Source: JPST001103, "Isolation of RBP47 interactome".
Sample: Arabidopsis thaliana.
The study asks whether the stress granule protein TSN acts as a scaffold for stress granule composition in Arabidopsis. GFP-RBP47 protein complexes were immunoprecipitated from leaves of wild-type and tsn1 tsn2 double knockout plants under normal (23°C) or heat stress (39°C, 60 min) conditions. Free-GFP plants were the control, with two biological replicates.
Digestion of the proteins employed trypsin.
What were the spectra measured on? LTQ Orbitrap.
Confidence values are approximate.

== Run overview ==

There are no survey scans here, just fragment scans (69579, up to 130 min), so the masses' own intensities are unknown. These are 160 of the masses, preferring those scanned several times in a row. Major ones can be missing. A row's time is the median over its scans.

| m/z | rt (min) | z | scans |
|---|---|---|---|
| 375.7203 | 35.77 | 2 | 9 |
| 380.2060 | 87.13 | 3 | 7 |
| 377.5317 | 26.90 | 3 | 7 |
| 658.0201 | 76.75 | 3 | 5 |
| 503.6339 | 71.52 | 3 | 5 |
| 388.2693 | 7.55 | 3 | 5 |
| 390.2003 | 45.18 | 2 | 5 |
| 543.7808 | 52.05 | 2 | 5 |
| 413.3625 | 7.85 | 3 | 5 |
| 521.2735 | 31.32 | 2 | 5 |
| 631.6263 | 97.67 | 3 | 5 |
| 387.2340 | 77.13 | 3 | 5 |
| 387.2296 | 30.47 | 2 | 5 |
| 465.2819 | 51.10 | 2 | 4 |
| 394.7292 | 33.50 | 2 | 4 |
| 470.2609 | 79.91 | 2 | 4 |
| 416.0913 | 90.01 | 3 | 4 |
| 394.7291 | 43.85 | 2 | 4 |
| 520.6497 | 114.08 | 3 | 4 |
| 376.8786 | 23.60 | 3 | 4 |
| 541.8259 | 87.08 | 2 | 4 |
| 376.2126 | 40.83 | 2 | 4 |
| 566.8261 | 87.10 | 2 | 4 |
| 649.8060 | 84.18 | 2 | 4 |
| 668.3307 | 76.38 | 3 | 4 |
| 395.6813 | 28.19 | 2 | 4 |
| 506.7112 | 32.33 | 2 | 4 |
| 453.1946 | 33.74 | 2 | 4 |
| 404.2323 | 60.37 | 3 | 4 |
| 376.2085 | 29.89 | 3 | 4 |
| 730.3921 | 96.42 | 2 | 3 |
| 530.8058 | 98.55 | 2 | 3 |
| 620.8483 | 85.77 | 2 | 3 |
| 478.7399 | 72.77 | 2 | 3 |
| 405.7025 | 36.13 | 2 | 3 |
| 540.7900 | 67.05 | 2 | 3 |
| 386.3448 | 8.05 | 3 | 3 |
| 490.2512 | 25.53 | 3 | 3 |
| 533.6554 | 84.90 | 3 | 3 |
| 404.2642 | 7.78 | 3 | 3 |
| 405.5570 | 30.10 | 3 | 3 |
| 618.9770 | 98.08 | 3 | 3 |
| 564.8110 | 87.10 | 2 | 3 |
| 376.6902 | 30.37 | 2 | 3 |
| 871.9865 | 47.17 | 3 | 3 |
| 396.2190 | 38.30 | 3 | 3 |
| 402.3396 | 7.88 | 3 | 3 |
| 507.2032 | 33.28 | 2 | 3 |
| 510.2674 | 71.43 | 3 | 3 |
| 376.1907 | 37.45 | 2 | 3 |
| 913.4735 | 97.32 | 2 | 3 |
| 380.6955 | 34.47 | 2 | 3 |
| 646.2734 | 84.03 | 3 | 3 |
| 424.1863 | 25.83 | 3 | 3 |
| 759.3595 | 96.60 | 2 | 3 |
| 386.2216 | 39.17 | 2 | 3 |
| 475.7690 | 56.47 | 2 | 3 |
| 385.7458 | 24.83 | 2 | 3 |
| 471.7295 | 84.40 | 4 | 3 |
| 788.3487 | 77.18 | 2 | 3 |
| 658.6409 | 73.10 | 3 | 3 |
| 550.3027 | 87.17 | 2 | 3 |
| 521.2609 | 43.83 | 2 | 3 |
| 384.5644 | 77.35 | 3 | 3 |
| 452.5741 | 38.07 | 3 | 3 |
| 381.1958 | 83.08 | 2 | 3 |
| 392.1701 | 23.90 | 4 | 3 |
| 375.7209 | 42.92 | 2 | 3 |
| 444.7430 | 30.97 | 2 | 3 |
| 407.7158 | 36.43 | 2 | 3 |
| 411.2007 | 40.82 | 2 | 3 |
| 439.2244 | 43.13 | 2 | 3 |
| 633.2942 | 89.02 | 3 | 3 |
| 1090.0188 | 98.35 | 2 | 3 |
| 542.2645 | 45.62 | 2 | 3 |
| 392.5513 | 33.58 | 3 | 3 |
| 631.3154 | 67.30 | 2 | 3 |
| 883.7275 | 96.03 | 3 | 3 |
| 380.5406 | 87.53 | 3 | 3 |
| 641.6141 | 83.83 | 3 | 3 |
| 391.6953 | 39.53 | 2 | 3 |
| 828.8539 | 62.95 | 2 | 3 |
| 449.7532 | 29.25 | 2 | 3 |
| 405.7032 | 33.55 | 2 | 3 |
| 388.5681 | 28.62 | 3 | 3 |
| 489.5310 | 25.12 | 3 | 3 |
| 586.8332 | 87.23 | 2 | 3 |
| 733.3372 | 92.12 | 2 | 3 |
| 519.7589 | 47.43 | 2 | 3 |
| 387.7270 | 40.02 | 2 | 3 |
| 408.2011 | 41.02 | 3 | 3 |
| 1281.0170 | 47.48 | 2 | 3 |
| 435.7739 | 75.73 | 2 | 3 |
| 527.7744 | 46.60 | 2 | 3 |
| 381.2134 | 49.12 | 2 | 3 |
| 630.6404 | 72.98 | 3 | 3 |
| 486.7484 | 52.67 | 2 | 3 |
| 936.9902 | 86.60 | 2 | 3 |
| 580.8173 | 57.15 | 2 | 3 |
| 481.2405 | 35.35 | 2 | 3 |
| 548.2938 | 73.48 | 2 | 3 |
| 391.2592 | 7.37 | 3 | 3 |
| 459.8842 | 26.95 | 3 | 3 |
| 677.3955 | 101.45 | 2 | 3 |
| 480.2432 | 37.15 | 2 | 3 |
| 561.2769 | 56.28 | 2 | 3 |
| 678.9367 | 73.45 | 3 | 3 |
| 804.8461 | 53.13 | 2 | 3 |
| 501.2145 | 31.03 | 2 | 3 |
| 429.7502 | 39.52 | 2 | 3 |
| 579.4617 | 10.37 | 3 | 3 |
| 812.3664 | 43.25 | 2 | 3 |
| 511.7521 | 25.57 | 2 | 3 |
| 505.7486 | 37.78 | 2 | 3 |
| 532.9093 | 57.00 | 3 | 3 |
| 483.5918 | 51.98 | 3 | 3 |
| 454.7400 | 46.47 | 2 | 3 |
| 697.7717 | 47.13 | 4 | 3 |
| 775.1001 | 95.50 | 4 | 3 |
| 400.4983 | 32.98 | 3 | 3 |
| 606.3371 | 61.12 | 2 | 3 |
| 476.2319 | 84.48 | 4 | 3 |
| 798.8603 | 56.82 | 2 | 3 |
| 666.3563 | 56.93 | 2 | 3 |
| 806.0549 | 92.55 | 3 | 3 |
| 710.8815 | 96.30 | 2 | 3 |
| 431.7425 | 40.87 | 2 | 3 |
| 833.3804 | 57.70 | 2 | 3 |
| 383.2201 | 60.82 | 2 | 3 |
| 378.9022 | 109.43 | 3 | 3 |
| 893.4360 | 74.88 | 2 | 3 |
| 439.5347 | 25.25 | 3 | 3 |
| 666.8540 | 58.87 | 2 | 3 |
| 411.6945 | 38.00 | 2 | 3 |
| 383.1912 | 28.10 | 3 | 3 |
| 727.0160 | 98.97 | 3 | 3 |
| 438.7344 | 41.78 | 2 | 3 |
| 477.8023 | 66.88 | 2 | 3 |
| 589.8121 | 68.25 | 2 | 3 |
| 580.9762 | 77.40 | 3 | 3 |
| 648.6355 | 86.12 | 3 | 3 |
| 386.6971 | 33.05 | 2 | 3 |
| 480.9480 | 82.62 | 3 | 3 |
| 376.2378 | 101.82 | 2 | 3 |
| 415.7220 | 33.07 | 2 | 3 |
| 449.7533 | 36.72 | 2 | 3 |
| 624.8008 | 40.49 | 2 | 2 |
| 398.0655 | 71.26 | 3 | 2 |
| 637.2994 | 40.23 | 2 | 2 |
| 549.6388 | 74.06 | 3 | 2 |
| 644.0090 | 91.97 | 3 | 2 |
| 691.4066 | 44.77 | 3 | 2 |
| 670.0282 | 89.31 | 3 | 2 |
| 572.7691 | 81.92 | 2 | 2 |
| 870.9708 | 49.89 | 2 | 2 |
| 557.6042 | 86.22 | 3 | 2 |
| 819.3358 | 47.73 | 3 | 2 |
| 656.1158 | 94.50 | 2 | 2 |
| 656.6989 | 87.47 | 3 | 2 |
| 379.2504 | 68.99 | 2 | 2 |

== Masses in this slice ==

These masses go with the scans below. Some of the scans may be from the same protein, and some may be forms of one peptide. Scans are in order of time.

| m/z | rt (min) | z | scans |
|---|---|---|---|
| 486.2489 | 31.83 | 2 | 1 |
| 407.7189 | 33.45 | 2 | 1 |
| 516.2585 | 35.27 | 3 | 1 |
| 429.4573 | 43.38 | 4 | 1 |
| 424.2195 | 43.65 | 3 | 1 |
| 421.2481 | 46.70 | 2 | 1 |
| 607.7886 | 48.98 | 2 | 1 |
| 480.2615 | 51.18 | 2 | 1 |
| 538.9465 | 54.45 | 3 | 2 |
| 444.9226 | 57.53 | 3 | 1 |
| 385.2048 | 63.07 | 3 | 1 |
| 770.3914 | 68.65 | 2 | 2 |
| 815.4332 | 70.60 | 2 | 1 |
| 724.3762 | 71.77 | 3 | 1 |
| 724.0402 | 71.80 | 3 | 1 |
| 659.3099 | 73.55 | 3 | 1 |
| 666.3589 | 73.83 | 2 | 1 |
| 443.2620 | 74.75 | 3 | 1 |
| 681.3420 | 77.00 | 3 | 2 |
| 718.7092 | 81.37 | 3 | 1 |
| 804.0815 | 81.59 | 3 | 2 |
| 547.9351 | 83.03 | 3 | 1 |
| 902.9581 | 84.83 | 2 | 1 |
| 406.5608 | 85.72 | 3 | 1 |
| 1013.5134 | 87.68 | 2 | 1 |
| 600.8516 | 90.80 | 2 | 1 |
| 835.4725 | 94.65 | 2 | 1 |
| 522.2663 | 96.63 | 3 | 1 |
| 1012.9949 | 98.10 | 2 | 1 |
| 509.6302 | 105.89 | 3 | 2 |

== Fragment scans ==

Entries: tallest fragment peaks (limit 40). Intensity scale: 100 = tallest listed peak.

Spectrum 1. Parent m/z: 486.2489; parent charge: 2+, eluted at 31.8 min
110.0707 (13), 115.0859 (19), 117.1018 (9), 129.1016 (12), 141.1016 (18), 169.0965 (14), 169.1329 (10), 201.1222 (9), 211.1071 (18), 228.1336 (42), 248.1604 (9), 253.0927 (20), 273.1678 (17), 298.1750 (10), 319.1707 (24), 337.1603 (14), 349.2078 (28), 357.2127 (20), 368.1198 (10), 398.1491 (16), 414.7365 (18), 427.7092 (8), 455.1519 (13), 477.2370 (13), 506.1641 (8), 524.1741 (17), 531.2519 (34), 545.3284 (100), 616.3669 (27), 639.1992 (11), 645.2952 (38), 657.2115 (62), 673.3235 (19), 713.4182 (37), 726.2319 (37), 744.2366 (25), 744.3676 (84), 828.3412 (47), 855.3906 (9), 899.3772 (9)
Peak annotations:
| m/z | ion |
|---|---|
| 319.1707 | y3 +GSR |
| 531.2519 | y5 +PD |
| 645.2952 | y6 +N |
| 744.3676 | y7 +V |
| 228.1336 | b2 +VQ |
| 855.3906 | y8-17 |
| 427.7092 | y8-18(2+) |
| 211.1071 | b2-17 |
| 477.2370 | prec-18(2+) |
Best candidate: VQVNPDGSR - 0.99
Source protein: Alpha-glucan phosphorylase 2, cytosolic (PHS2, Q9SD76)
Apparently also in the isolation window: HDDSSDSPAPVTTK [z=3] - y2 248.1604, b2 253.0927, y3 349.2078, b3 368.1198, b4 455.1519, y5 545.3284, y6 616.3669, b6 657.2115, y7 713.4182

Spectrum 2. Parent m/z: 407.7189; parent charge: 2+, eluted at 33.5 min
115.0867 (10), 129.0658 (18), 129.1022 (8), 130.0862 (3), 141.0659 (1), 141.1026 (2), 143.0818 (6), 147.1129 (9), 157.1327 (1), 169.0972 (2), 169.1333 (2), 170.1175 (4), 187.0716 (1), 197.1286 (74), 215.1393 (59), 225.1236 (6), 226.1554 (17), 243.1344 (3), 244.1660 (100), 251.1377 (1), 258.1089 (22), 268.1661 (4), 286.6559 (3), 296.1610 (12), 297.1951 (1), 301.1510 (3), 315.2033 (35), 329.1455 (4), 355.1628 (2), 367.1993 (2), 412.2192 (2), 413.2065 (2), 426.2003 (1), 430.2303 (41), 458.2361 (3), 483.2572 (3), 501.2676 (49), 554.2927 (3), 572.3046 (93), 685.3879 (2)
Peak annotations:
| m/z | ion |
|---|---|
| 147.1129 | y1 +K |
| 244.1660 | y2 +P |
| 315.2033 | y3 +A |
| 430.2303 | y4 +D |
| 501.2676 | y5 +A |
| 251.1377 | y5(2+) |
| 572.3046 | y6 +A |
| 286.6559 | y6(2+) |
| 685.3879 | y7 +I |
| 243.1344 | b2 +EI |
| 129.1022 | y1-18 |
| 130.0862 | y1-17 |
| 226.1554 | y2-18 |
| 297.1951 | y3-18 |
| 412.2192 | y4-18 |
| 413.2065 | y4-17 |
| 483.2572 | y5-18 |
| 554.2927 | y6-18 |
| 225.1236 | b2-18 |
| 296.1610 | b3-18 |
| 367.1993 | b4-18 |
| 215.1393 | a2 |
| 115.0867 | internal AA-28 |
| 141.1026 | internal AP-28 |
| 143.0818 | internal AA |
| 169.0972 | internal AP |
| 187.0716 | internal AD |
| 258.1089 | internal AAD |
| 329.1455 | internal AADA |
| 355.1628 | internal ADAP |
Best candidate: EIAADAPK - 0.99
Source protein: DEAD-box ATP-dependent RNA helicase 5 (RH5, Q9C551)

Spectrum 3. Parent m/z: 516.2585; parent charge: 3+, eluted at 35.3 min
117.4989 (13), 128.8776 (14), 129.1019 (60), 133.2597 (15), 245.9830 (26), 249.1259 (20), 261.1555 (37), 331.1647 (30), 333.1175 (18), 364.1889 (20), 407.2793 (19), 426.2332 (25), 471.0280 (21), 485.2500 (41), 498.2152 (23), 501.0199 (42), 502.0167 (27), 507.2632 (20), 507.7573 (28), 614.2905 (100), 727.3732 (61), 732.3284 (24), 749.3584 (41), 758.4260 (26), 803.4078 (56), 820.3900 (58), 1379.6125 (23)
Peak annotations:
| m/z | ion |
|---|---|
| 261.1555 | y2 +NK |
| 485.2500 | y4 +SH |
| 614.2905 | y5 +E |
| 727.3732 | y6 +L |
| 364.1889 | y6(2+) |
| 749.3584 | b7 |
| 820.3900 | b8 +A |
| 129.1019 | y1-18 |
| 732.3284 | b7-17 |
Best candidate: KTFNSGNALESHNK - 0.90
Source protein: Histone deacetylase HDT1 (HDT1, Q9FVE6)

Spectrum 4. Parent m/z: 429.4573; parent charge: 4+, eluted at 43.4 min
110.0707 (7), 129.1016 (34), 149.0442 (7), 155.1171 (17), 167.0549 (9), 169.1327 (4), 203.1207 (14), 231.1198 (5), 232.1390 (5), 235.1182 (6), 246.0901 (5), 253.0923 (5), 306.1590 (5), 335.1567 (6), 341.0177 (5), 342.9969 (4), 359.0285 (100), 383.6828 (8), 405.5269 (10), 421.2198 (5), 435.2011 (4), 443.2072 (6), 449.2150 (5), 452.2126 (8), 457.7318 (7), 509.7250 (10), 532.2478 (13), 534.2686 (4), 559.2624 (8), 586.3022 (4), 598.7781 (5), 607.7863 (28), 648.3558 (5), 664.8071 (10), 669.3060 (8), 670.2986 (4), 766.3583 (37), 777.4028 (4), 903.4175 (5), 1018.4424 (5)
Peak annotations:
| m/z | ion |
|---|---|
| 232.1390 | y2 +GR |
| 532.2478 | y6 |
| 669.3060 | y7 +H |
| 335.1567 | y7(2+) |
| 766.3583 | y8 +P |
| 383.6828 | y8(2+) |
| 903.4175 | y9 +H |
| 452.2126 | y9(2+) |
| 1018.4424 | y10 +D |
| 509.7250 | y10(2+) |
| 559.2624 | y11(2+) +V |
| 607.7863 | y12(2+) +P |
| 405.5269 | y12(3+) |
| 664.8071 | y13(2+) +N |
| 443.2072 | y9-18(2+) |
| 598.7781 | y12-18(2+) |
| 129.1016 | a2 |
| 235.1182 | internal HP |
| 246.0901 | internal MN |
| 253.0923 | internal DH |
| 449.2150 | internal PVDH |
| 110.0707 | imm(H) |
Best candidate: GVVMNPVDHPHGGGEGR - 0.99
Source protein: Large ribosomal subunit protein uL2cz/uL2cy (rpl2-A, P56791)

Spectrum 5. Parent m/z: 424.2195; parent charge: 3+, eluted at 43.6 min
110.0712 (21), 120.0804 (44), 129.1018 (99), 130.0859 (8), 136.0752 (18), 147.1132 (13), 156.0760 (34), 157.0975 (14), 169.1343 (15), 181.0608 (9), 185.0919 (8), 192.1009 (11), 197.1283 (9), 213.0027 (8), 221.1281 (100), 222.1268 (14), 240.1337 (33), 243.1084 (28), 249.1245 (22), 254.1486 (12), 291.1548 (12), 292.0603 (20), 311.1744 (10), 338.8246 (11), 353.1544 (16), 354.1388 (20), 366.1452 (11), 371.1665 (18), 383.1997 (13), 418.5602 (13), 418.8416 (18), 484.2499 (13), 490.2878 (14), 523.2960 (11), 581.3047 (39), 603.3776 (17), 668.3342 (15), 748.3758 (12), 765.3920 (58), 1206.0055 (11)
Peak annotations:
| m/z | ion |
|---|---|
| 156.0760 | y1 +H |
| 243.1084 | y2 +S |
| 371.1665 | y3 +Q |
| 484.2499 | y4 +I |
| 581.3047 | y5 +P |
| 291.1548 | y5(2+) |
| 668.3342 | y6 +S |
| 765.3920 | y7 +P |
| 383.1997 | y7(2+) |
| 249.1245 | b2 +TF |
| 353.1544 | y3-18 |
| 354.1388 | y3-17 |
| 221.1281 | a2 |
| 157.0975 | internal PS-28 |
| 185.0919 | internal PS |
| 110.0712 | imm(H) |
| 120.0804 | imm(F) |
Best candidate: TFEKPSPIQSH - 0.99
Source protein: DEAD-box ATP-dependent RNA helicase 5 (RH5, Q9C551)

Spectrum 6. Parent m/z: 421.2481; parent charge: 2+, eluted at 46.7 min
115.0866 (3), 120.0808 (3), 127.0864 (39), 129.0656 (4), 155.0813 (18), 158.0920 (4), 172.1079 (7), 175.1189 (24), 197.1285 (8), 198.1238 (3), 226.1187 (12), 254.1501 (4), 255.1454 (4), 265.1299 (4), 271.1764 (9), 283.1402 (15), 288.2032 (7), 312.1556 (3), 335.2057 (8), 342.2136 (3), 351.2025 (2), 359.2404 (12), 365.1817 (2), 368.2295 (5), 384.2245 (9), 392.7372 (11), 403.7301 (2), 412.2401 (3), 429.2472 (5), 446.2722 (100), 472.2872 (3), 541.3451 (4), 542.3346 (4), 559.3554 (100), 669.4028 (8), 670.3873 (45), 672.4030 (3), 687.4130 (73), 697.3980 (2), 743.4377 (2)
Peak annotations:
| m/z | ion |
|---|---|
| 175.1189 | y1 +R |
| 288.2032 | y2 +I |
| 359.2404 | y3 +A |
| 446.2722 | y4 +S |
| 559.3554 | y5 +I |
| 687.4130 | y6 +Q |
| 392.7372 | y7(2+) +P |
| 155.0813 | b2 +GP |
| 283.1402 | b3 +Q |
| 158.0920 | y1-17 |
| 271.1764 | y2-17 |
| 342.2136 | y3-17 |
| 429.2472 | y4-17 |
| 541.3451 | y5-18 |
| 542.3346 | y5-17 |
| 669.4028 | y6-18 |
| 670.3873 | y6-17 |
| 335.2057 | y6-18(2+) |
| 384.2245 | y7-17(2+) |
| 265.1299 | b3-18 |
| 127.0864 | a2 |
| 255.1454 | a3 |
| 412.2401 | prec-18(2+) |
| 198.1238 | internal PQ-28 |
| 226.1187 | internal PQ |
Best candidate: GPQISAIR - 0.99
Source protein: DEAD-box ATP-dependent RNA helicase 5 (RH5, Q9C551)

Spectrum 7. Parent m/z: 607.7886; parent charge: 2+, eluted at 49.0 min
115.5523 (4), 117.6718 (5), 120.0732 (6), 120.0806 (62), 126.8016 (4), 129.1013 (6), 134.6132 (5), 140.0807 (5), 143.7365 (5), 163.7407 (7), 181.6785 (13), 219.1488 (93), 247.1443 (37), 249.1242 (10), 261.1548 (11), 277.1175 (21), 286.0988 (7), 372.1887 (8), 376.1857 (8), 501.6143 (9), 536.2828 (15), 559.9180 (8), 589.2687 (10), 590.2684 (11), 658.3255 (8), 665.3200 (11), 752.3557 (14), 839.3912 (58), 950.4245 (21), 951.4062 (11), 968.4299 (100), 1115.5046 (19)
Peak annotations:
| m/z | ion |
|---|---|
| 261.1548 | y2 +NK |
| 536.2828 | y4 +FQ |
| 665.3200 | y5 +E |
| 752.3557 | y6 +S |
| 839.3912 | y7 +S |
| 968.4299 | y8 +E |
| 1115.5046 | y9 +F |
| 247.1443 | b2 +VF |
| 376.1857 | b3 +E |
| 129.1013 | y1-18 |
| 372.1887 | y3-17 |
| 950.4245 | y8-18 |
| 951.4062 | y8-17 |
| 219.1488 | a2 |
| 249.1242 | internal FE-28 |
| 277.1175 | internal FE |
| 120.0806 | imm(F) |
Best candidate: VFESSEFQNK - 0.99
Source protein: Leucine-rich repeat and WD repeat-containing protein 1 (AT9943_LOCUS5251, A0A7G2E253)

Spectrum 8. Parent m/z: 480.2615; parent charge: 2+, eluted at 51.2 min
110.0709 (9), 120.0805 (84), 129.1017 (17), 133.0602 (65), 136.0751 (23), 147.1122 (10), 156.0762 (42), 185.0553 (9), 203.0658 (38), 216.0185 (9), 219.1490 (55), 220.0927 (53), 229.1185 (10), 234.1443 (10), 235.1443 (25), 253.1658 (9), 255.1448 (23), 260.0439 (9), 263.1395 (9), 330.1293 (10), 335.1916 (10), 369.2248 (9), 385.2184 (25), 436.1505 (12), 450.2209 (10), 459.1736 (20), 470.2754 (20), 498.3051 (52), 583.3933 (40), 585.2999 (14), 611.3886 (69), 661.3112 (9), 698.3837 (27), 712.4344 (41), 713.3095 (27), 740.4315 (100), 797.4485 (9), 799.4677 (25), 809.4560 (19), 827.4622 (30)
Peak annotations:
| m/z | ion |
|---|---|
| 133.0602 | y1 +N |
| 220.0927 | y2 +S |
| 385.2184 | b3 +LRD |
| 498.3051 | b4 +L |
| 611.3886 | b5 +I |
| 740.4315 | b6 +E |
| 827.4622 | b7 +S |
| 203.0658 | y2-17 |
| 253.1658 | b2-17 |
| 809.4560 | b7-18 |
| 583.3933 | a5 |
| 712.4344 | a6 |
| 799.4677 | a7 |
| 229.1185 | internal DL |
Best candidate: LRDLIESN - 0.99
Source protein: DEAD-box ATP-dependent RNA helicase 5 (RH5, Q9C551)

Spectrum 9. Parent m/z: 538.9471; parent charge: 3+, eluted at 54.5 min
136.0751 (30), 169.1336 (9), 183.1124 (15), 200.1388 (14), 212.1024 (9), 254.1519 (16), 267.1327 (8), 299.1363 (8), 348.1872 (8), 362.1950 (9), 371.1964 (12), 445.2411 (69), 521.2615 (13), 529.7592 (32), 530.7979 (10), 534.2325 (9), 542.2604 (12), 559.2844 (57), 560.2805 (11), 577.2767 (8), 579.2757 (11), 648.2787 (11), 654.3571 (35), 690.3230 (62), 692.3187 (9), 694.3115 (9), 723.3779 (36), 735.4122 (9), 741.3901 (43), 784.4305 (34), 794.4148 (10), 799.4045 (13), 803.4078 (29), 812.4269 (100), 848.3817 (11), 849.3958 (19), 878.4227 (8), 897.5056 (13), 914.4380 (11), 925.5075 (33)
Peak annotations:
| m/z | ion |
|---|---|
| 348.1872 | y3 +NSK |
| 445.2411 | y4 +P |
| 559.2844 | y5 +N |
| 690.3230 | y6 +M |
| 803.4078 | y7 +L |
| 654.3571 | b6 |
| 741.3901 | b7 +S |
| 371.1964 | b7(2+) |
| 812.4269 | b8 +A |
| 925.5075 | b9 +L |
| 542.2604 | y5-17 |
| 723.3779 | b7-18 |
| 362.1950 | b7-18(2+) |
| 794.4148 | b8-18 |
| 784.4305 | a8 |
| 212.1024 | internal NP |
| 299.1363 | internal PNS |
Best candidate: RPITADSALMNPNSK - 0.99
Source protein: Clathrin heavy chain 2 (CHC2, Q0WLB5)

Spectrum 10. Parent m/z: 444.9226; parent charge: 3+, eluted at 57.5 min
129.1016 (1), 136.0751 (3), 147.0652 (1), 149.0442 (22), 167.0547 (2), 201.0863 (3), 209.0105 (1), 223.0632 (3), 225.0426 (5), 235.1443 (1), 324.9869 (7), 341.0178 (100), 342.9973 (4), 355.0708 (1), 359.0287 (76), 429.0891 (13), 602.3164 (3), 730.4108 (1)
Peak annotations:
| m/z | ion |
|---|---|
| 602.3164 | y6 |
| 730.4108 | y7 +K |
| 129.1016 | y1-18 |
| 235.1443 | a2 |
| 136.0751 | imm(Y) |
Best candidate: VYNLLKPGEATK - 0.60 or another sequence or form - 0.40
Source protein: Ribosome biogenesis protein BOP1 homolog (BOP1, F4IH25), if the peptide is right

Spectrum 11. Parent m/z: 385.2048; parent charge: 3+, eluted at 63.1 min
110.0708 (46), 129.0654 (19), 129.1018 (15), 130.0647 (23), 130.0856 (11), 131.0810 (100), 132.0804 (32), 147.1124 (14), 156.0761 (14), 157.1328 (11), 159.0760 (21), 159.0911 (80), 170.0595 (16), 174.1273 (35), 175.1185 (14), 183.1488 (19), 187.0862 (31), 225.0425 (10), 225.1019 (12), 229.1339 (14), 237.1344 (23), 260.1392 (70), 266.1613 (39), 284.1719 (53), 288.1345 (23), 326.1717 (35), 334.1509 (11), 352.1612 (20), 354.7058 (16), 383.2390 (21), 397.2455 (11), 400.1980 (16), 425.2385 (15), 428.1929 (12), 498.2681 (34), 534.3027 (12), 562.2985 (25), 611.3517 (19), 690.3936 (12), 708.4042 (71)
Peak annotations:
| m/z | ion |
|---|---|
| 147.1124 | y1 +K |
| 284.1719 | y2 +H |
| 383.2390 | y3 +V |
| 498.2681 | y4 +D |
| 611.3517 | y5 +L |
| 708.4042 | y6 +P |
| 354.7058 | y6(2+) |
| 159.0760 | b2 +SA |
| 129.1018 | y1-18 |
| 130.0856 | y1-17 |
| 266.1613 | y2-18 |
| 690.3936 | y6-18 |
| 428.1929 | b4-18 |
| 131.0810 | a2 |
| 237.1344 | internal VH |
| 260.1392 | internal TW-28 |
| 288.1345 | internal TW |
| 326.1717 | internal PLD |
| 352.1612 | internal DVH |
| 425.2385 | internal PLDV |
| 562.2985 | internal PLDVH |
| 110.0708 | imm(H) |
| 159.0911 | imm(W) |
Best candidate: SATWPLDVHK - 0.99
Source protein: DEAD-box ATP-dependent RNA helicase 5 (RH5, Q9C551)

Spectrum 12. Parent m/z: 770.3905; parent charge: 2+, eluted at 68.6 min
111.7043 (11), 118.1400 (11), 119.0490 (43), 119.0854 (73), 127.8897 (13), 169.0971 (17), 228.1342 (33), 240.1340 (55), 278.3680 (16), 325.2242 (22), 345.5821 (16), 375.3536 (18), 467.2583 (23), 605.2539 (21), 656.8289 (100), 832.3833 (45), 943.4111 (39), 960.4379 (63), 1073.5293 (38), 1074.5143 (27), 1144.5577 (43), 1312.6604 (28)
Peak annotations:
| m/z | ion |
|---|---|
| 605.2539 | y5 |
| 832.3833 | y7 +NI |
| 960.4379 | y8 +Q |
| 1073.5293 | y9 +I |
| 1144.5577 | y10 +A |
| 1312.6604 | y12 +PA |
| 656.8289 | y12(2+) |
| 228.1342 | b2 +LN |
| 467.2583 | b5 +PAA |
| 943.4111 | y8-17 |
| 169.0971 | internal PA |
| 240.1340 | internal PAA |
Best candidate: LNPAAIQNIDDAER - 0.90
Source protein: Uncharacterized protein At3g06530 (At3g06530, Q9C8Z4)

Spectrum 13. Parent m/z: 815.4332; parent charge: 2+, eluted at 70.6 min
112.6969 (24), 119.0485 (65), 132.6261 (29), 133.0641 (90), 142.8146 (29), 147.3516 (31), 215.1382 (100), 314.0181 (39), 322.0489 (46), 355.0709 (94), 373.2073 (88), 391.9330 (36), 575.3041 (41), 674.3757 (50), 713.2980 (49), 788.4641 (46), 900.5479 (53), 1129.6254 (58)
Peak annotations:
| m/z | ion |
|---|---|
| 373.2073 | y3 +PEK |
| 575.3041 | y5 +TT |
| 674.3757 | y6 +V |
| 900.5479 | y8 +II |
| 1129.6254 | y10 +TQ |
| 713.2980 | b6-17 |
| 215.1382 | a2 |
Best candidate: EIEETQIIVTTPEK - 0.90
Source protein: DExH-box ATP-dependent RNA helicase DExH12 (BRR2A, Q9SYP1)

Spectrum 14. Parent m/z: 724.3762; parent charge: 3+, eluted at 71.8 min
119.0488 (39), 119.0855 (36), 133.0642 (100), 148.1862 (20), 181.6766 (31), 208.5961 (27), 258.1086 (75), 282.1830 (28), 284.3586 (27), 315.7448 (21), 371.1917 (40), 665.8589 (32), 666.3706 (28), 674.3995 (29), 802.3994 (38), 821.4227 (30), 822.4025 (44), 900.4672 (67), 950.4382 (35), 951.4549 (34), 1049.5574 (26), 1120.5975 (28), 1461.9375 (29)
Peak annotations:
| m/z | ion |
|---|---|
| 821.4227 | y7 |
| 665.8589 | y12(2+) |
| 802.3994 | y15(2+) +SGE |
| 900.4672 | y17(2+) +PV |
| 258.1086 | b2 +QE |
| 371.1917 | b3 +L |
| 822.4025 | b8-18 |
| 282.1830 | internal PLA |
Best candidate: QELPVSGEPLAVESPM(+15.99)TNKK as its M+1 isotope - 0.90
Source protein: DEAD-box ATP-dependent RNA helicase 5 (RH5, Q9C551)

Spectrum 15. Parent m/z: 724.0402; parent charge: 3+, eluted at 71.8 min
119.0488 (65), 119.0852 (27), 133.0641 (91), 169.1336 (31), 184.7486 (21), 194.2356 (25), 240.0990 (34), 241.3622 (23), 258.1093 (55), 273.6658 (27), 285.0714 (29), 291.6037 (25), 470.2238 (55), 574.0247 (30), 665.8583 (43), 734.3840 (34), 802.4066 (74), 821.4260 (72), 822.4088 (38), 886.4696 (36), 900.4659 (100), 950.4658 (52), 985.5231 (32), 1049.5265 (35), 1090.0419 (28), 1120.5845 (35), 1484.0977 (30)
Peak annotations:
| m/z | ion |
|---|---|
| 734.3840 | y6 |
| 821.4260 | y7 +S |
| 950.4658 | y8 +E |
| 1049.5265 | y9 +V |
| 1120.5845 | y10 +A |
| 665.8583 | y12(2+) +PL |
| 802.4066 | y15(2+) +SGE |
| 900.4659 | y17(2+) +PV |
| 258.1093 | b2 +QE |
| 886.4696 | y8-64 |
| 240.0990 | b2-18 |
| 822.4088 | b8-18 |
| 470.2238 | internal PVSGE |
Best candidate: QELPVSGEPLAVESPM(+15.99)TNKK - 0.90
Source protein: DEAD-box ATP-dependent RNA helicase 5 (RH5, Q9C551)

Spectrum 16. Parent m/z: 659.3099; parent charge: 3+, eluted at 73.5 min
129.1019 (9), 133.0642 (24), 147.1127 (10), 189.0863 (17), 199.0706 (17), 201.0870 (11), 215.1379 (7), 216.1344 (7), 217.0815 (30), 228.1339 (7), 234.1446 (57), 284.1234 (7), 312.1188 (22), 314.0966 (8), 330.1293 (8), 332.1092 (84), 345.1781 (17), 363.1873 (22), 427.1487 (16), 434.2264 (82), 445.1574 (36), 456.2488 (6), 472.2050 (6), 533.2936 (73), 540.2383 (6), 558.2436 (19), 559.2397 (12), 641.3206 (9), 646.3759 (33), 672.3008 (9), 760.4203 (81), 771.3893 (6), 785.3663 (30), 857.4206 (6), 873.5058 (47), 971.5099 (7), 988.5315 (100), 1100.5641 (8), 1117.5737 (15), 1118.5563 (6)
Peak annotations: -
Best candidate: none found

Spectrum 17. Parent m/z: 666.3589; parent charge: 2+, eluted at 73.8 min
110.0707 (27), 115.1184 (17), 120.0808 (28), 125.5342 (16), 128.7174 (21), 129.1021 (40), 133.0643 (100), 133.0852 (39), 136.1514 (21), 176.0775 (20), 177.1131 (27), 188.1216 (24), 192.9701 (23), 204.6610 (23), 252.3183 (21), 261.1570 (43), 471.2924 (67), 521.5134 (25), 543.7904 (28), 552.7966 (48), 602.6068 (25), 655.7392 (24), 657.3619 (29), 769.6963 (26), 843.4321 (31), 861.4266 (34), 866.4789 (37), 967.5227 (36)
Peak annotations:
| m/z | ion |
|---|---|
| 261.1570 | y2 +NK |
| 471.2924 | y4 +PL |
| 866.4789 | y7 +FFT |
| 967.5227 | y8 +T |
| 552.7966 | y9(2+) +H |
| 861.4266 | b8 |
| 543.7904 | y9-18(2+) |
| 129.1021 | a2 |
| 110.0707 | imm(H) |
| 120.0808 | imm(F) |
Best candidate: GVAHTFFTPLNK - 0.90
Source protein: DEAD-box ATP-dependent RNA helicase 5 (RH5, Q9C551)

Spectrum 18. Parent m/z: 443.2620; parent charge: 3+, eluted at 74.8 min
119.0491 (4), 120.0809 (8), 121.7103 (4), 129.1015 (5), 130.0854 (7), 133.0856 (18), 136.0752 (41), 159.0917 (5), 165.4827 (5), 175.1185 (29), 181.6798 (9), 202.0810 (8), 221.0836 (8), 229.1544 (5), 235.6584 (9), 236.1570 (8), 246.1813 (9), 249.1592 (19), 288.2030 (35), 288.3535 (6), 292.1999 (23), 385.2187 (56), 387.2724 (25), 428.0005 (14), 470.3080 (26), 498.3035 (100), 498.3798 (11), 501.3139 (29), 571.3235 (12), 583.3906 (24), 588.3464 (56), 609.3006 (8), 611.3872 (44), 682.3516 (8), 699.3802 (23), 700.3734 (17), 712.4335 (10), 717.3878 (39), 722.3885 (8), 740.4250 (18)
Compared with scan 8, this peptide measures about 368.26 Da heavier. Shared peaks include scan 8's b3, b4, b5 and b6. Shifted by that mass: scan 8's y1 to 501.3139 (y4 here), y2 to 588.3464 (y5 here).
Peak annotations:
| m/z | ion |
|---|---|
| 175.1185 | y1 +R |
| 288.2030 | y2 +L |
| 387.2724 | y3 +V |
| 501.3139 | y4 +N |
| 588.3464 | y5 +S |
| 717.3878 | y6 +E |
| 385.2187 | b3 +LRD |
| 498.3035 | b4 +L |
| 611.3872 | b5 +I |
| 740.4250 | b6 +E |
| 571.3235 | y5-17 |
| 699.3802 | y6-18 |
| 470.3080 | a4 |
| 583.3906 | a5 |
| 712.4335 | a6 |
| 202.0810 | internal SN |
Best candidate: LRDLIESNVLR - 0.99
Source protein: DEAD-box ATP-dependent RNA helicase 5 (RH5, Q9C551)

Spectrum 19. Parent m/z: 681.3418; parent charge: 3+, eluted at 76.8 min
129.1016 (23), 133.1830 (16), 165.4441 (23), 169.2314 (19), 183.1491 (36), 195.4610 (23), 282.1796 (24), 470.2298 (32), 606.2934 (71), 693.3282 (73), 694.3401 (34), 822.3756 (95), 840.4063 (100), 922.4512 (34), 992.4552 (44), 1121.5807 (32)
Against scan 15, this peptide measures about 128.10 Da lighter. Moved by the same mass: that scan's y6 to 606.2934 (y5 here), y7 to 693.3282 (y6 here), y8 to 822.3756 (y7 here).
Peak annotations:
| m/z | ion |
|---|---|
| 606.2934 | y5 |
| 693.3282 | y6 +S |
| 822.3756 | y7 +E |
| 992.4552 | y9 +AV |
| 840.4063 | b8 |
| 1121.5807 | b11 +PLA |
| 129.1016 | y1-18 |
| 694.3401 | b7-17 |
| 282.1796 | internal PLA |
Best candidate: QELPVSGEPLAVESPM(+15.99)TNK - 0.90
Source protein: DEAD-box ATP-dependent RNA helicase 5 (RH5, Q9C551)

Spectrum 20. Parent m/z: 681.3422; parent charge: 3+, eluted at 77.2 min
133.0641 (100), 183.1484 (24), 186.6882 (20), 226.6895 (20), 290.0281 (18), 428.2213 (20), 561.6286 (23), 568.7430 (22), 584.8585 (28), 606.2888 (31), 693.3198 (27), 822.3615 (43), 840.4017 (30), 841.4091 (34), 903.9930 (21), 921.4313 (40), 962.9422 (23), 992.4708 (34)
The same precursor as scan 19 and at about the same time. Recurring here: that scan's b8, y5, y6, y7 and y9.
Peak annotations:
| m/z | ion |
|---|---|
| 606.2888 | y5 |
| 693.3198 | y6 +S |
| 822.3615 | y7 +E |
| 921.4313 | y8 +V |
| 992.4708 | y9 +A |
| 840.4017 | b8 |
Best candidate: QELPVSGEPLAVESPM(+15.99)TNK - 0.90
Source protein: DEAD-box ATP-dependent RNA helicase 5 (RH5, Q9C551)

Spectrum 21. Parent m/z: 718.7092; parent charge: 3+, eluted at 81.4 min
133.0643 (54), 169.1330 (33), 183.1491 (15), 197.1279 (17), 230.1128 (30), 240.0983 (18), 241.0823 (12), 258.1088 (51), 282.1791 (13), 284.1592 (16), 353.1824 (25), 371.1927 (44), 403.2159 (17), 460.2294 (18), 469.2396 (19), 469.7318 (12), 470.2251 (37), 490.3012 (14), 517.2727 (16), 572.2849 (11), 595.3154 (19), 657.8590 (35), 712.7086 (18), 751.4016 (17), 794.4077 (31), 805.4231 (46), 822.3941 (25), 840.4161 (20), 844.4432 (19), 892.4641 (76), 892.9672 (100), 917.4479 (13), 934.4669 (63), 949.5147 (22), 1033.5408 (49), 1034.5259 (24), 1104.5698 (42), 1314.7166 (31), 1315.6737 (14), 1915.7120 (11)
Against scan 15, the neutral mass is about 15.99 Da lighter. Shared peaks include that scan's b2. Moved by the same mass, divided by the ion's charge: that scan's y7 to 805.4231, y8 to 934.4669, y9 to 1033.5408, y10 to 1104.5698, y12(2+) to 657.8590.
Peak annotations:
| m/z | ion |
|---|---|
| 490.3012 | y4 |
| 805.4231 | y7 +SPM |
| 403.2159 | y7(2+) |
| 934.4669 | y8 +E |
| 1033.5408 | y9 +V |
| 517.2727 | y9(2+) |
| 1104.5698 | y10 +A |
| 1314.7166 | y12 +PL |
| 657.8590 | y12(2+) |
| 794.4077 | y15(2+) +SGE |
| 892.4641 | y17(2+) +PV |
| 595.3154 | y17(3+) |
| 258.1088 | b2 +QE |
| 371.1927 | b3 +L |
| 840.4161 | b8 |
| 917.4479 | y8-17 |
| 240.0983 | b2-18 |
| 241.0823 | b2-17 |
| 353.1824 | b3-18 |
| 822.3941 | b8-18 |
| 230.1128 | a2 |
| 712.7086 | prec-18(3+) |
| 169.1330 | internal PV-28 |
| 197.1279 | internal PV |
| 282.1791 | internal PLA |
| 284.1592 | internal PVS |
| 470.2251 | internal PVSGE |
| 572.2849 | internal PMTNK |
| 892.9672 | y17(2+) iso1 |
Best candidate: QELPVSGEPLAVESPMTNKK - 0.90
Source protein: DEAD-box ATP-dependent RNA helicase 5 (RH5, Q9C551)

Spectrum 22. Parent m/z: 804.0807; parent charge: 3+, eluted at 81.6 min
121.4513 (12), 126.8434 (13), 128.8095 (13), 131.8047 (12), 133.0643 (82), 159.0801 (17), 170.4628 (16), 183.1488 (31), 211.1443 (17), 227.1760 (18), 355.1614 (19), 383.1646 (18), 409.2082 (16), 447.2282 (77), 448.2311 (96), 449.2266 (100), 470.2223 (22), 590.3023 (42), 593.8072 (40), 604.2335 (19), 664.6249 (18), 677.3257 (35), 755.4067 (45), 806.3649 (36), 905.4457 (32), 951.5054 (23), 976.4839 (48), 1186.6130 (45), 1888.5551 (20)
Peak annotations:
| m/z | ion |
|---|---|
| 590.3023 | y5 |
| 677.3257 | y6 +S |
| 806.3649 | y7 +E |
| 905.4457 | y8 +V |
| 976.4839 | y9 +A |
| 1186.6130 | y11 +PL |
| 593.8072 | y11(2+) |
| 755.4067 | b7 |
| 470.2223 | internal PVSGE |
Best candidate: AGQKQELPVSGEPLAVESPMTNK - 0.90
Source protein: DEAD-box ATP-dependent RNA helicase 5 (RH5, Q9C551)

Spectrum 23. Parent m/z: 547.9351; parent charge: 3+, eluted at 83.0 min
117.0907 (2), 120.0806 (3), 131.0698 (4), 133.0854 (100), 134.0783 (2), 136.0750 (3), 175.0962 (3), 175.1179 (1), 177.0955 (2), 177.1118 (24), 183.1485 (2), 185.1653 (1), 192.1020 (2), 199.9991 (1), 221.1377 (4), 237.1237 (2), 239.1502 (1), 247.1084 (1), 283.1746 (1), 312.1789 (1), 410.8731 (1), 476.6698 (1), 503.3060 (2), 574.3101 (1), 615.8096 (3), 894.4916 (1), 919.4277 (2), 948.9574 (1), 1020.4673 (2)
Peak annotations:
| m/z | ion |
|---|---|
| 175.1179 | y1 +R |
| 312.1789 | y2 +H |
| 574.3101 | y4 +YV |
| 919.4277 | y7 +TED |
| 1020.4673 | y8 +T |
| 615.8096 | y10(2+) +PL |
| 410.8731 | y10(3+) |
| 247.1084 | b2-18 |
| 237.1237 | a2 |
| 120.0806 | imm(F) |
| 136.0750 | imm(Y) |
Best candidate: YTFPLTTEDYVHR - 0.90
Source protein: DEAD-box ATP-dependent RNA helicase 5 (RH5, Q9C551)

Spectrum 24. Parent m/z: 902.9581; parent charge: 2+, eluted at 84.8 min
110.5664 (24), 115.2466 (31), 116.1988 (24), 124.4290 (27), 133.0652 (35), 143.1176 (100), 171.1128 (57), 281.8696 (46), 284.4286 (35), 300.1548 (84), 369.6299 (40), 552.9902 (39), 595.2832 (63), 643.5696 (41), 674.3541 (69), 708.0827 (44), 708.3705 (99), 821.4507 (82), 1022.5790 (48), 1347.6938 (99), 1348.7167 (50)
Peak annotations:
| m/z | ion |
|---|---|
| 595.2832 | y5 |
| 708.3705 | y6 +L |
| 821.4507 | y7 +I |
| 1347.6938 | y12 |
| 674.3541 | y12(2+) |
| 171.1128 | b2 +AV |
| 300.1548 | b3 +E |
| 143.1176 | a2 |
Best candidate: AVEASPNDSIILGEYAR - 0.90
Source protein: Tetratricopeptide repeat (TPR)-like superfamily protein (AN1_LOCUS497, A0A654E862)

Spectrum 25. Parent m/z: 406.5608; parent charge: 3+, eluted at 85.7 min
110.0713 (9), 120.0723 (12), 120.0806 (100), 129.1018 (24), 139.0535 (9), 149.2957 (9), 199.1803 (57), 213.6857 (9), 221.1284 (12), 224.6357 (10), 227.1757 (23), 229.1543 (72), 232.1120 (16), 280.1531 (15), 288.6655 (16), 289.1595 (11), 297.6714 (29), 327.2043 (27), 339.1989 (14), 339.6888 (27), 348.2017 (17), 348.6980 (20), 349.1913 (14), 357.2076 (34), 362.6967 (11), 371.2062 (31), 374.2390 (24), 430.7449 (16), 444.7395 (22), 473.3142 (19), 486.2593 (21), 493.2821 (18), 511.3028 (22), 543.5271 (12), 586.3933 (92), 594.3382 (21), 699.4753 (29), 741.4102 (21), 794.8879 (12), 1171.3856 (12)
Peak annotations:
| m/z | ion |
|---|---|
| 229.1543 | y2 +PL |
| 493.2821 | b5 |
| 594.3382 | b6 +T |
| 297.6714 | b6(2+) |
| 741.4102 | b7 +F |
| 371.2062 | b7(2+) |
| 444.7395 | b8(2+) +F |
| 339.1989 | b4-17 |
| 288.6655 | b6-18(2+) |
| 289.1595 | b6-17(2+) |
| 362.6967 | b7-17(2+) |
| 486.2593 | b9-18(2+) |
| 110.0713 | imm(H) |
| 120.0806 | imm(F) |
Best candidate: KGVAHTFFTPL - 0.98
Source protein: DEAD-box ATP-dependent RNA helicase 5 (RH5, Q9C551)

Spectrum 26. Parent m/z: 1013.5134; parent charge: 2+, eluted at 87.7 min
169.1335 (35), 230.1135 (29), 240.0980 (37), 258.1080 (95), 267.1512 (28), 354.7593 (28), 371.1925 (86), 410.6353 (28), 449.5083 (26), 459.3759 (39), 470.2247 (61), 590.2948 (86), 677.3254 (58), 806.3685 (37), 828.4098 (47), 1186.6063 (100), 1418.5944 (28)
Against scan 19, this peptide measures about 15.99 Da lighter. Shifted by that mass: scan 19's y5 to 590.2948, y6 to 677.3254, y7 to 806.3685.
Peak annotations:
| m/z | ion |
|---|---|
| 590.2948 | y5 |
| 677.3254 | y6 +S |
| 806.3685 | y7 +E |
| 1186.6063 | y11 |
| 828.4098 | y16(2+) |
| 258.1080 | b2 +QE |
| 371.1925 | b3 +L |
| 240.0980 | b2-18 |
| 230.1135 | a2 |
| 470.2247 | internal PVSGE |
Best candidate: QELPVSGEPLAVESPMTNK - 0.90
Source protein: DEAD-box ATP-dependent RNA helicase 5 (RH5, Q9C551)

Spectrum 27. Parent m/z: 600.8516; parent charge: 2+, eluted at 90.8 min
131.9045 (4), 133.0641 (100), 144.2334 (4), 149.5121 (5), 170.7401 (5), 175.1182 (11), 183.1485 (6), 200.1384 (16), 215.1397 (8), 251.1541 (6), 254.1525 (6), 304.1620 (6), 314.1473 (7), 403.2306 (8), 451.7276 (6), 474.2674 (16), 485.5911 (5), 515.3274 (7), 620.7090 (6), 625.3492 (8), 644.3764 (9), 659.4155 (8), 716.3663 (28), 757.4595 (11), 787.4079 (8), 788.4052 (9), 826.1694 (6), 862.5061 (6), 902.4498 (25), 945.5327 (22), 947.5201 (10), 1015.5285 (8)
Peak annotations:
| m/z | ion |
|---|---|
| 175.1182 | y1 +R |
| 515.3274 | y5 |
| 644.3764 | y6 +E |
| 757.4595 | y7 +L |
| 945.5327 | y9 +ST |
Best candidate: AAISTLEVLAGR - 0.90
Source protein: Uncharacterized protein At3g06530 (At3g06530, Q9C8Z4)

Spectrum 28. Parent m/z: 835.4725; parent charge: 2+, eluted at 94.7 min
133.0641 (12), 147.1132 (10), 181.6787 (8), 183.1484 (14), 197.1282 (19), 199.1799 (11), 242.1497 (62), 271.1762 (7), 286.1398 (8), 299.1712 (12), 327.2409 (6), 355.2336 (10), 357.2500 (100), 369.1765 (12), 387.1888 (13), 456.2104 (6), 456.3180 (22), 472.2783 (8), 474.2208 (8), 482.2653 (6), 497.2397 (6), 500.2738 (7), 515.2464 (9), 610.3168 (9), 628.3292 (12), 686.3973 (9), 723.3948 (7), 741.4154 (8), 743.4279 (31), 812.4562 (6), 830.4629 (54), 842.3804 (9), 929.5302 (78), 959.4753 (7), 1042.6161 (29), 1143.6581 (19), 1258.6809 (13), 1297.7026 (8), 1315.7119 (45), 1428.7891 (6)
Peak annotations:
| m/z | ion |
|---|---|
| 147.1132 | y1 +K |
| 357.2500 | y3 +PI |
| 456.3180 | y4 +V |
| 743.4279 | y7 +GTE |
| 830.4629 | y8 +S |
| 929.5302 | y9 +V |
| 1042.6161 | y10 +I |
| 1143.6581 | y11 +T |
| 1258.6809 | y12 +D |
| 1315.7119 | y13 +G |
| 1428.7891 | y14 +I |
| 242.1497 | b3 +GAI |
| 355.2336 | b4 +I |
| 628.3292 | b7 +GDT |
| 741.4154 | b8 +I |
| 812.4562 | y8-18 |
| 1297.7026 | y13-18 |
| 610.3168 | b7-18 |
| 723.3948 | b8-18 |
| 327.2409 | a4 |
| 197.1282 | internal VP |
| 286.1398 | internal IGD |
| 387.1888 | internal IGDT |
Best candidate: GAIIGDTIVSGTEVPIK - 0.99
Source protein: Large ribosomal subunit protein uL2cz/uL2cy (rpl2-A, P56791)

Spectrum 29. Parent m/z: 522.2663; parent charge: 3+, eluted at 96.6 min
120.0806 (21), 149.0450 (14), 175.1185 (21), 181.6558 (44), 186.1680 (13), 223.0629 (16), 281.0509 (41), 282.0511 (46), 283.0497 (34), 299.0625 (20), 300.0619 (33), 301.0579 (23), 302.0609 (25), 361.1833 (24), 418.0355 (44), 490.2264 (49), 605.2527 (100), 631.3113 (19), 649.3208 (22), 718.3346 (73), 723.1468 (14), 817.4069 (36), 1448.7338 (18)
Peak annotations:
| m/z | ion |
|---|---|
| 175.1185 | y1 +R |
| 361.1833 | y3 +AD |
| 490.2264 | y4 +E |
| 605.2527 | y5 +D |
| 718.3346 | y6 +L |
| 817.4069 | y7 +V |
| 649.3208 | b6 |
| 631.3113 | b6-18 |
| 120.0806 | imm(F) |
Best candidate: LSDVSFVVLDEADR - 0.99
Source protein: DEAD-box ATP-dependent RNA helicase 5 (RH5, Q9C551)

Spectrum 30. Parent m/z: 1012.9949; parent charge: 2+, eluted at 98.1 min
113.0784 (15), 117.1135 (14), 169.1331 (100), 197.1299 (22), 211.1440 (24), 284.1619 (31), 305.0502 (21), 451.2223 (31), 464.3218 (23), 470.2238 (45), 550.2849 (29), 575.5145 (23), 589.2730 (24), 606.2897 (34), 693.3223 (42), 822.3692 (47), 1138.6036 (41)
Compared with scan 19, the neutral mass is about 17.03 Da lighter. The peaks in common include scan 19's y5, y6 and y7.
Peak annotations:
| m/z | ion |
|---|---|
| 606.2897 | y5 |
| 693.3223 | y6 +S |
| 822.3692 | y7 +E |
| 451.2223 | b4 |
| 550.2849 | b5 +V |
| 1138.6036 | y11-64 |
| 284.1619 | internal PVS |
| 470.2238 | internal PVSGE |
Best candidate: (-17.03)-QELPVSGEPLAVESPM(+15.99)TNK - 0.90
Source protein: DEAD-box ATP-dependent RNA helicase 5 (RH5, Q9C551)

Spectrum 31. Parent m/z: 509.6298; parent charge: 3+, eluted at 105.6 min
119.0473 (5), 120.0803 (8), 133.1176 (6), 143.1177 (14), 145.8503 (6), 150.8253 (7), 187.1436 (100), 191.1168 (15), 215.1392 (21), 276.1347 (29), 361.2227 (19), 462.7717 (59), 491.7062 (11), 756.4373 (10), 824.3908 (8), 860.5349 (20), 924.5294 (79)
Peak annotations:
| m/z | ion |
|---|---|
| 756.4373 | y6 |
| 924.5294 | y8 +PA |
| 462.7717 | y8(2+) |
| 215.1392 | b2 +TL |
| 860.5349 | y8-64 |
| 187.1436 | a2 |
| 276.1347 | internal AFG |
| 120.0803 | imm(F) |
Best candidate: TLAFGIPAIM(+15.99)HVLK - 0.60 or another sequence or form - 0.40
Source protein: DEAD-box ATP-dependent RNA helicase 5 (RH5, Q9C551), if the peptide is right

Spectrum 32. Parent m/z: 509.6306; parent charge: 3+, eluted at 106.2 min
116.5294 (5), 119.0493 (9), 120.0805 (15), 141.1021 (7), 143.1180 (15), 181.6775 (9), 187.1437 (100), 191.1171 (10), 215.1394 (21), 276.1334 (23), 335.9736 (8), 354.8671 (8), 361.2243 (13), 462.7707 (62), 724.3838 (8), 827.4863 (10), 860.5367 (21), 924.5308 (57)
Peak annotations:
| m/z | ion |
|---|---|
| 827.4863 | y7 |
| 924.5308 | y8 +P |
| 462.7707 | y8(2+) |
| 215.1394 | b2 +TL |
| 860.5367 | y8-64 |
| 187.1437 | a2 |
| 276.1334 | internal AFG |
| 120.0805 | imm(F) |
Best candidate: TLAFGIPAIM(+15.99)HVLK - 0.60 or another sequence or form - 0.40
Source protein: DEAD-box ATP-dependent RNA helicase 5 (RH5, Q9C551), if the peptide is right

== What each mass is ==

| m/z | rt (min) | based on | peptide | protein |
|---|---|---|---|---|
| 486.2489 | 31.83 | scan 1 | VQVNPDGSR | PHS2 |
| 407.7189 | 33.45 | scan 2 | EIAADAPK | RH5 |
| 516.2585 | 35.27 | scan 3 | KTFNSGNALESHNK | HDT1 |
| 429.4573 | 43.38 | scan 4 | GVVMNPVDHPHGGGEGR | rpl2-A |
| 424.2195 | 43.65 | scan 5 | TFEKPSPIQSH | RH5 |
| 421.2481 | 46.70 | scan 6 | GPQISAIR | RH5 |
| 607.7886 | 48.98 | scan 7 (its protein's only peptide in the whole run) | VFESSEFQNK | Leucine-rich repeat and WD repeat-containing protein 1 (A0A7G2E253) (rests on one peptide) |
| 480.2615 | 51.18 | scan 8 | LRDLIESN | RH5 |
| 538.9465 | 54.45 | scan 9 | RPITADSALMNPNSK | CHC2 |
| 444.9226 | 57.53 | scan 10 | VYNLLKPGEATK (uncertain) | BOP1, if the peptide is right |
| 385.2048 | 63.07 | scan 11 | SATWPLDVHK | RH5 |
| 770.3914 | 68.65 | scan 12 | LNPAAIQNIDDAER | At3g06530 |
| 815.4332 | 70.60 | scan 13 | EIEETQIIVTTPEK | BRR2A |
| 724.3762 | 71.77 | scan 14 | QELPVSGEPLAVESPM(+15.99)TNKK as its M+1 isotope | RH5 |
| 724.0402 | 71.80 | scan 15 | QELPVSGEPLAVESPM(+15.99)TNKK | RH5 |
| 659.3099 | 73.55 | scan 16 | unlabelled | - |
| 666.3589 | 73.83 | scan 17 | GVAHTFFTPLNK | RH5 |
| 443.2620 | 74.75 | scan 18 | LRDLIESNVLR | RH5 |
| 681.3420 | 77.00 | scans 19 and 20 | QELPVSGEPLAVESPM(+15.99)TNK | RH5 |
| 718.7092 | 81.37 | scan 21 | QELPVSGEPLAVESPMTNKK | RH5 |
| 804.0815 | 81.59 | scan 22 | AGQKQELPVSGEPLAVESPMTNK | RH5 |
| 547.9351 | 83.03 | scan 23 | YTFPLTTEDYVHR | RH5 |
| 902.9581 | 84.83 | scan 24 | AVEASPNDSIILGEYAR | Tetratricopeptide repeat (TPR)-like superfamily protein (A0A654E862) |
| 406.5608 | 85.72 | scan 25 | KGVAHTFFTPL | RH5 |
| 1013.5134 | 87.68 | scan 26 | QELPVSGEPLAVESPMTNK | RH5 |
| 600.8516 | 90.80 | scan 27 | AAISTLEVLAGR | At3g06530 |
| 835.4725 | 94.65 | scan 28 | GAIIGDTIVSGTEVPIK | rpl2-A |
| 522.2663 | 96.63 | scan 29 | LSDVSFVVLDEADR | RH5 |
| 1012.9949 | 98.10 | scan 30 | (-17.03)-QELPVSGEPLAVESPM(+15.99)TNK | RH5 |
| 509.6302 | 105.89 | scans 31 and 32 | TLAFGIPAIM(+15.99)HVLK (uncertain) | RH5, if the peptide is right |

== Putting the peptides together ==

- Scans 2, 5, 6, 8, 11, 14, 15, 17, 18, 19, 20, 21, 22, 23, 25, 26, 29 and 30: 13 peptides of DEAD-box ATP-dependent RNA helicase 5 (RH5, Q9C551). These scans cover residues 2-25, 133-143, 232-239, 252-276, 303-312, 441-453, 463-475 and 517-524 of its 537 residues. Scans 31 and 32 may belong here too.
- Scans 4 and 28: 2 peptides of Large ribosomal subunit protein uL2cz/uL2cy (rpl2-A, P56791). These scans cover residues 107-123 and 220-236 of its 274 residues.
- Scans 12 and 27: 2 peptides of Uncharacterized protein At3g06530 (At3g06530, Q9C8Z4). These scans cover residues 1699-1710 and 1912-1925 of its 2197 residues.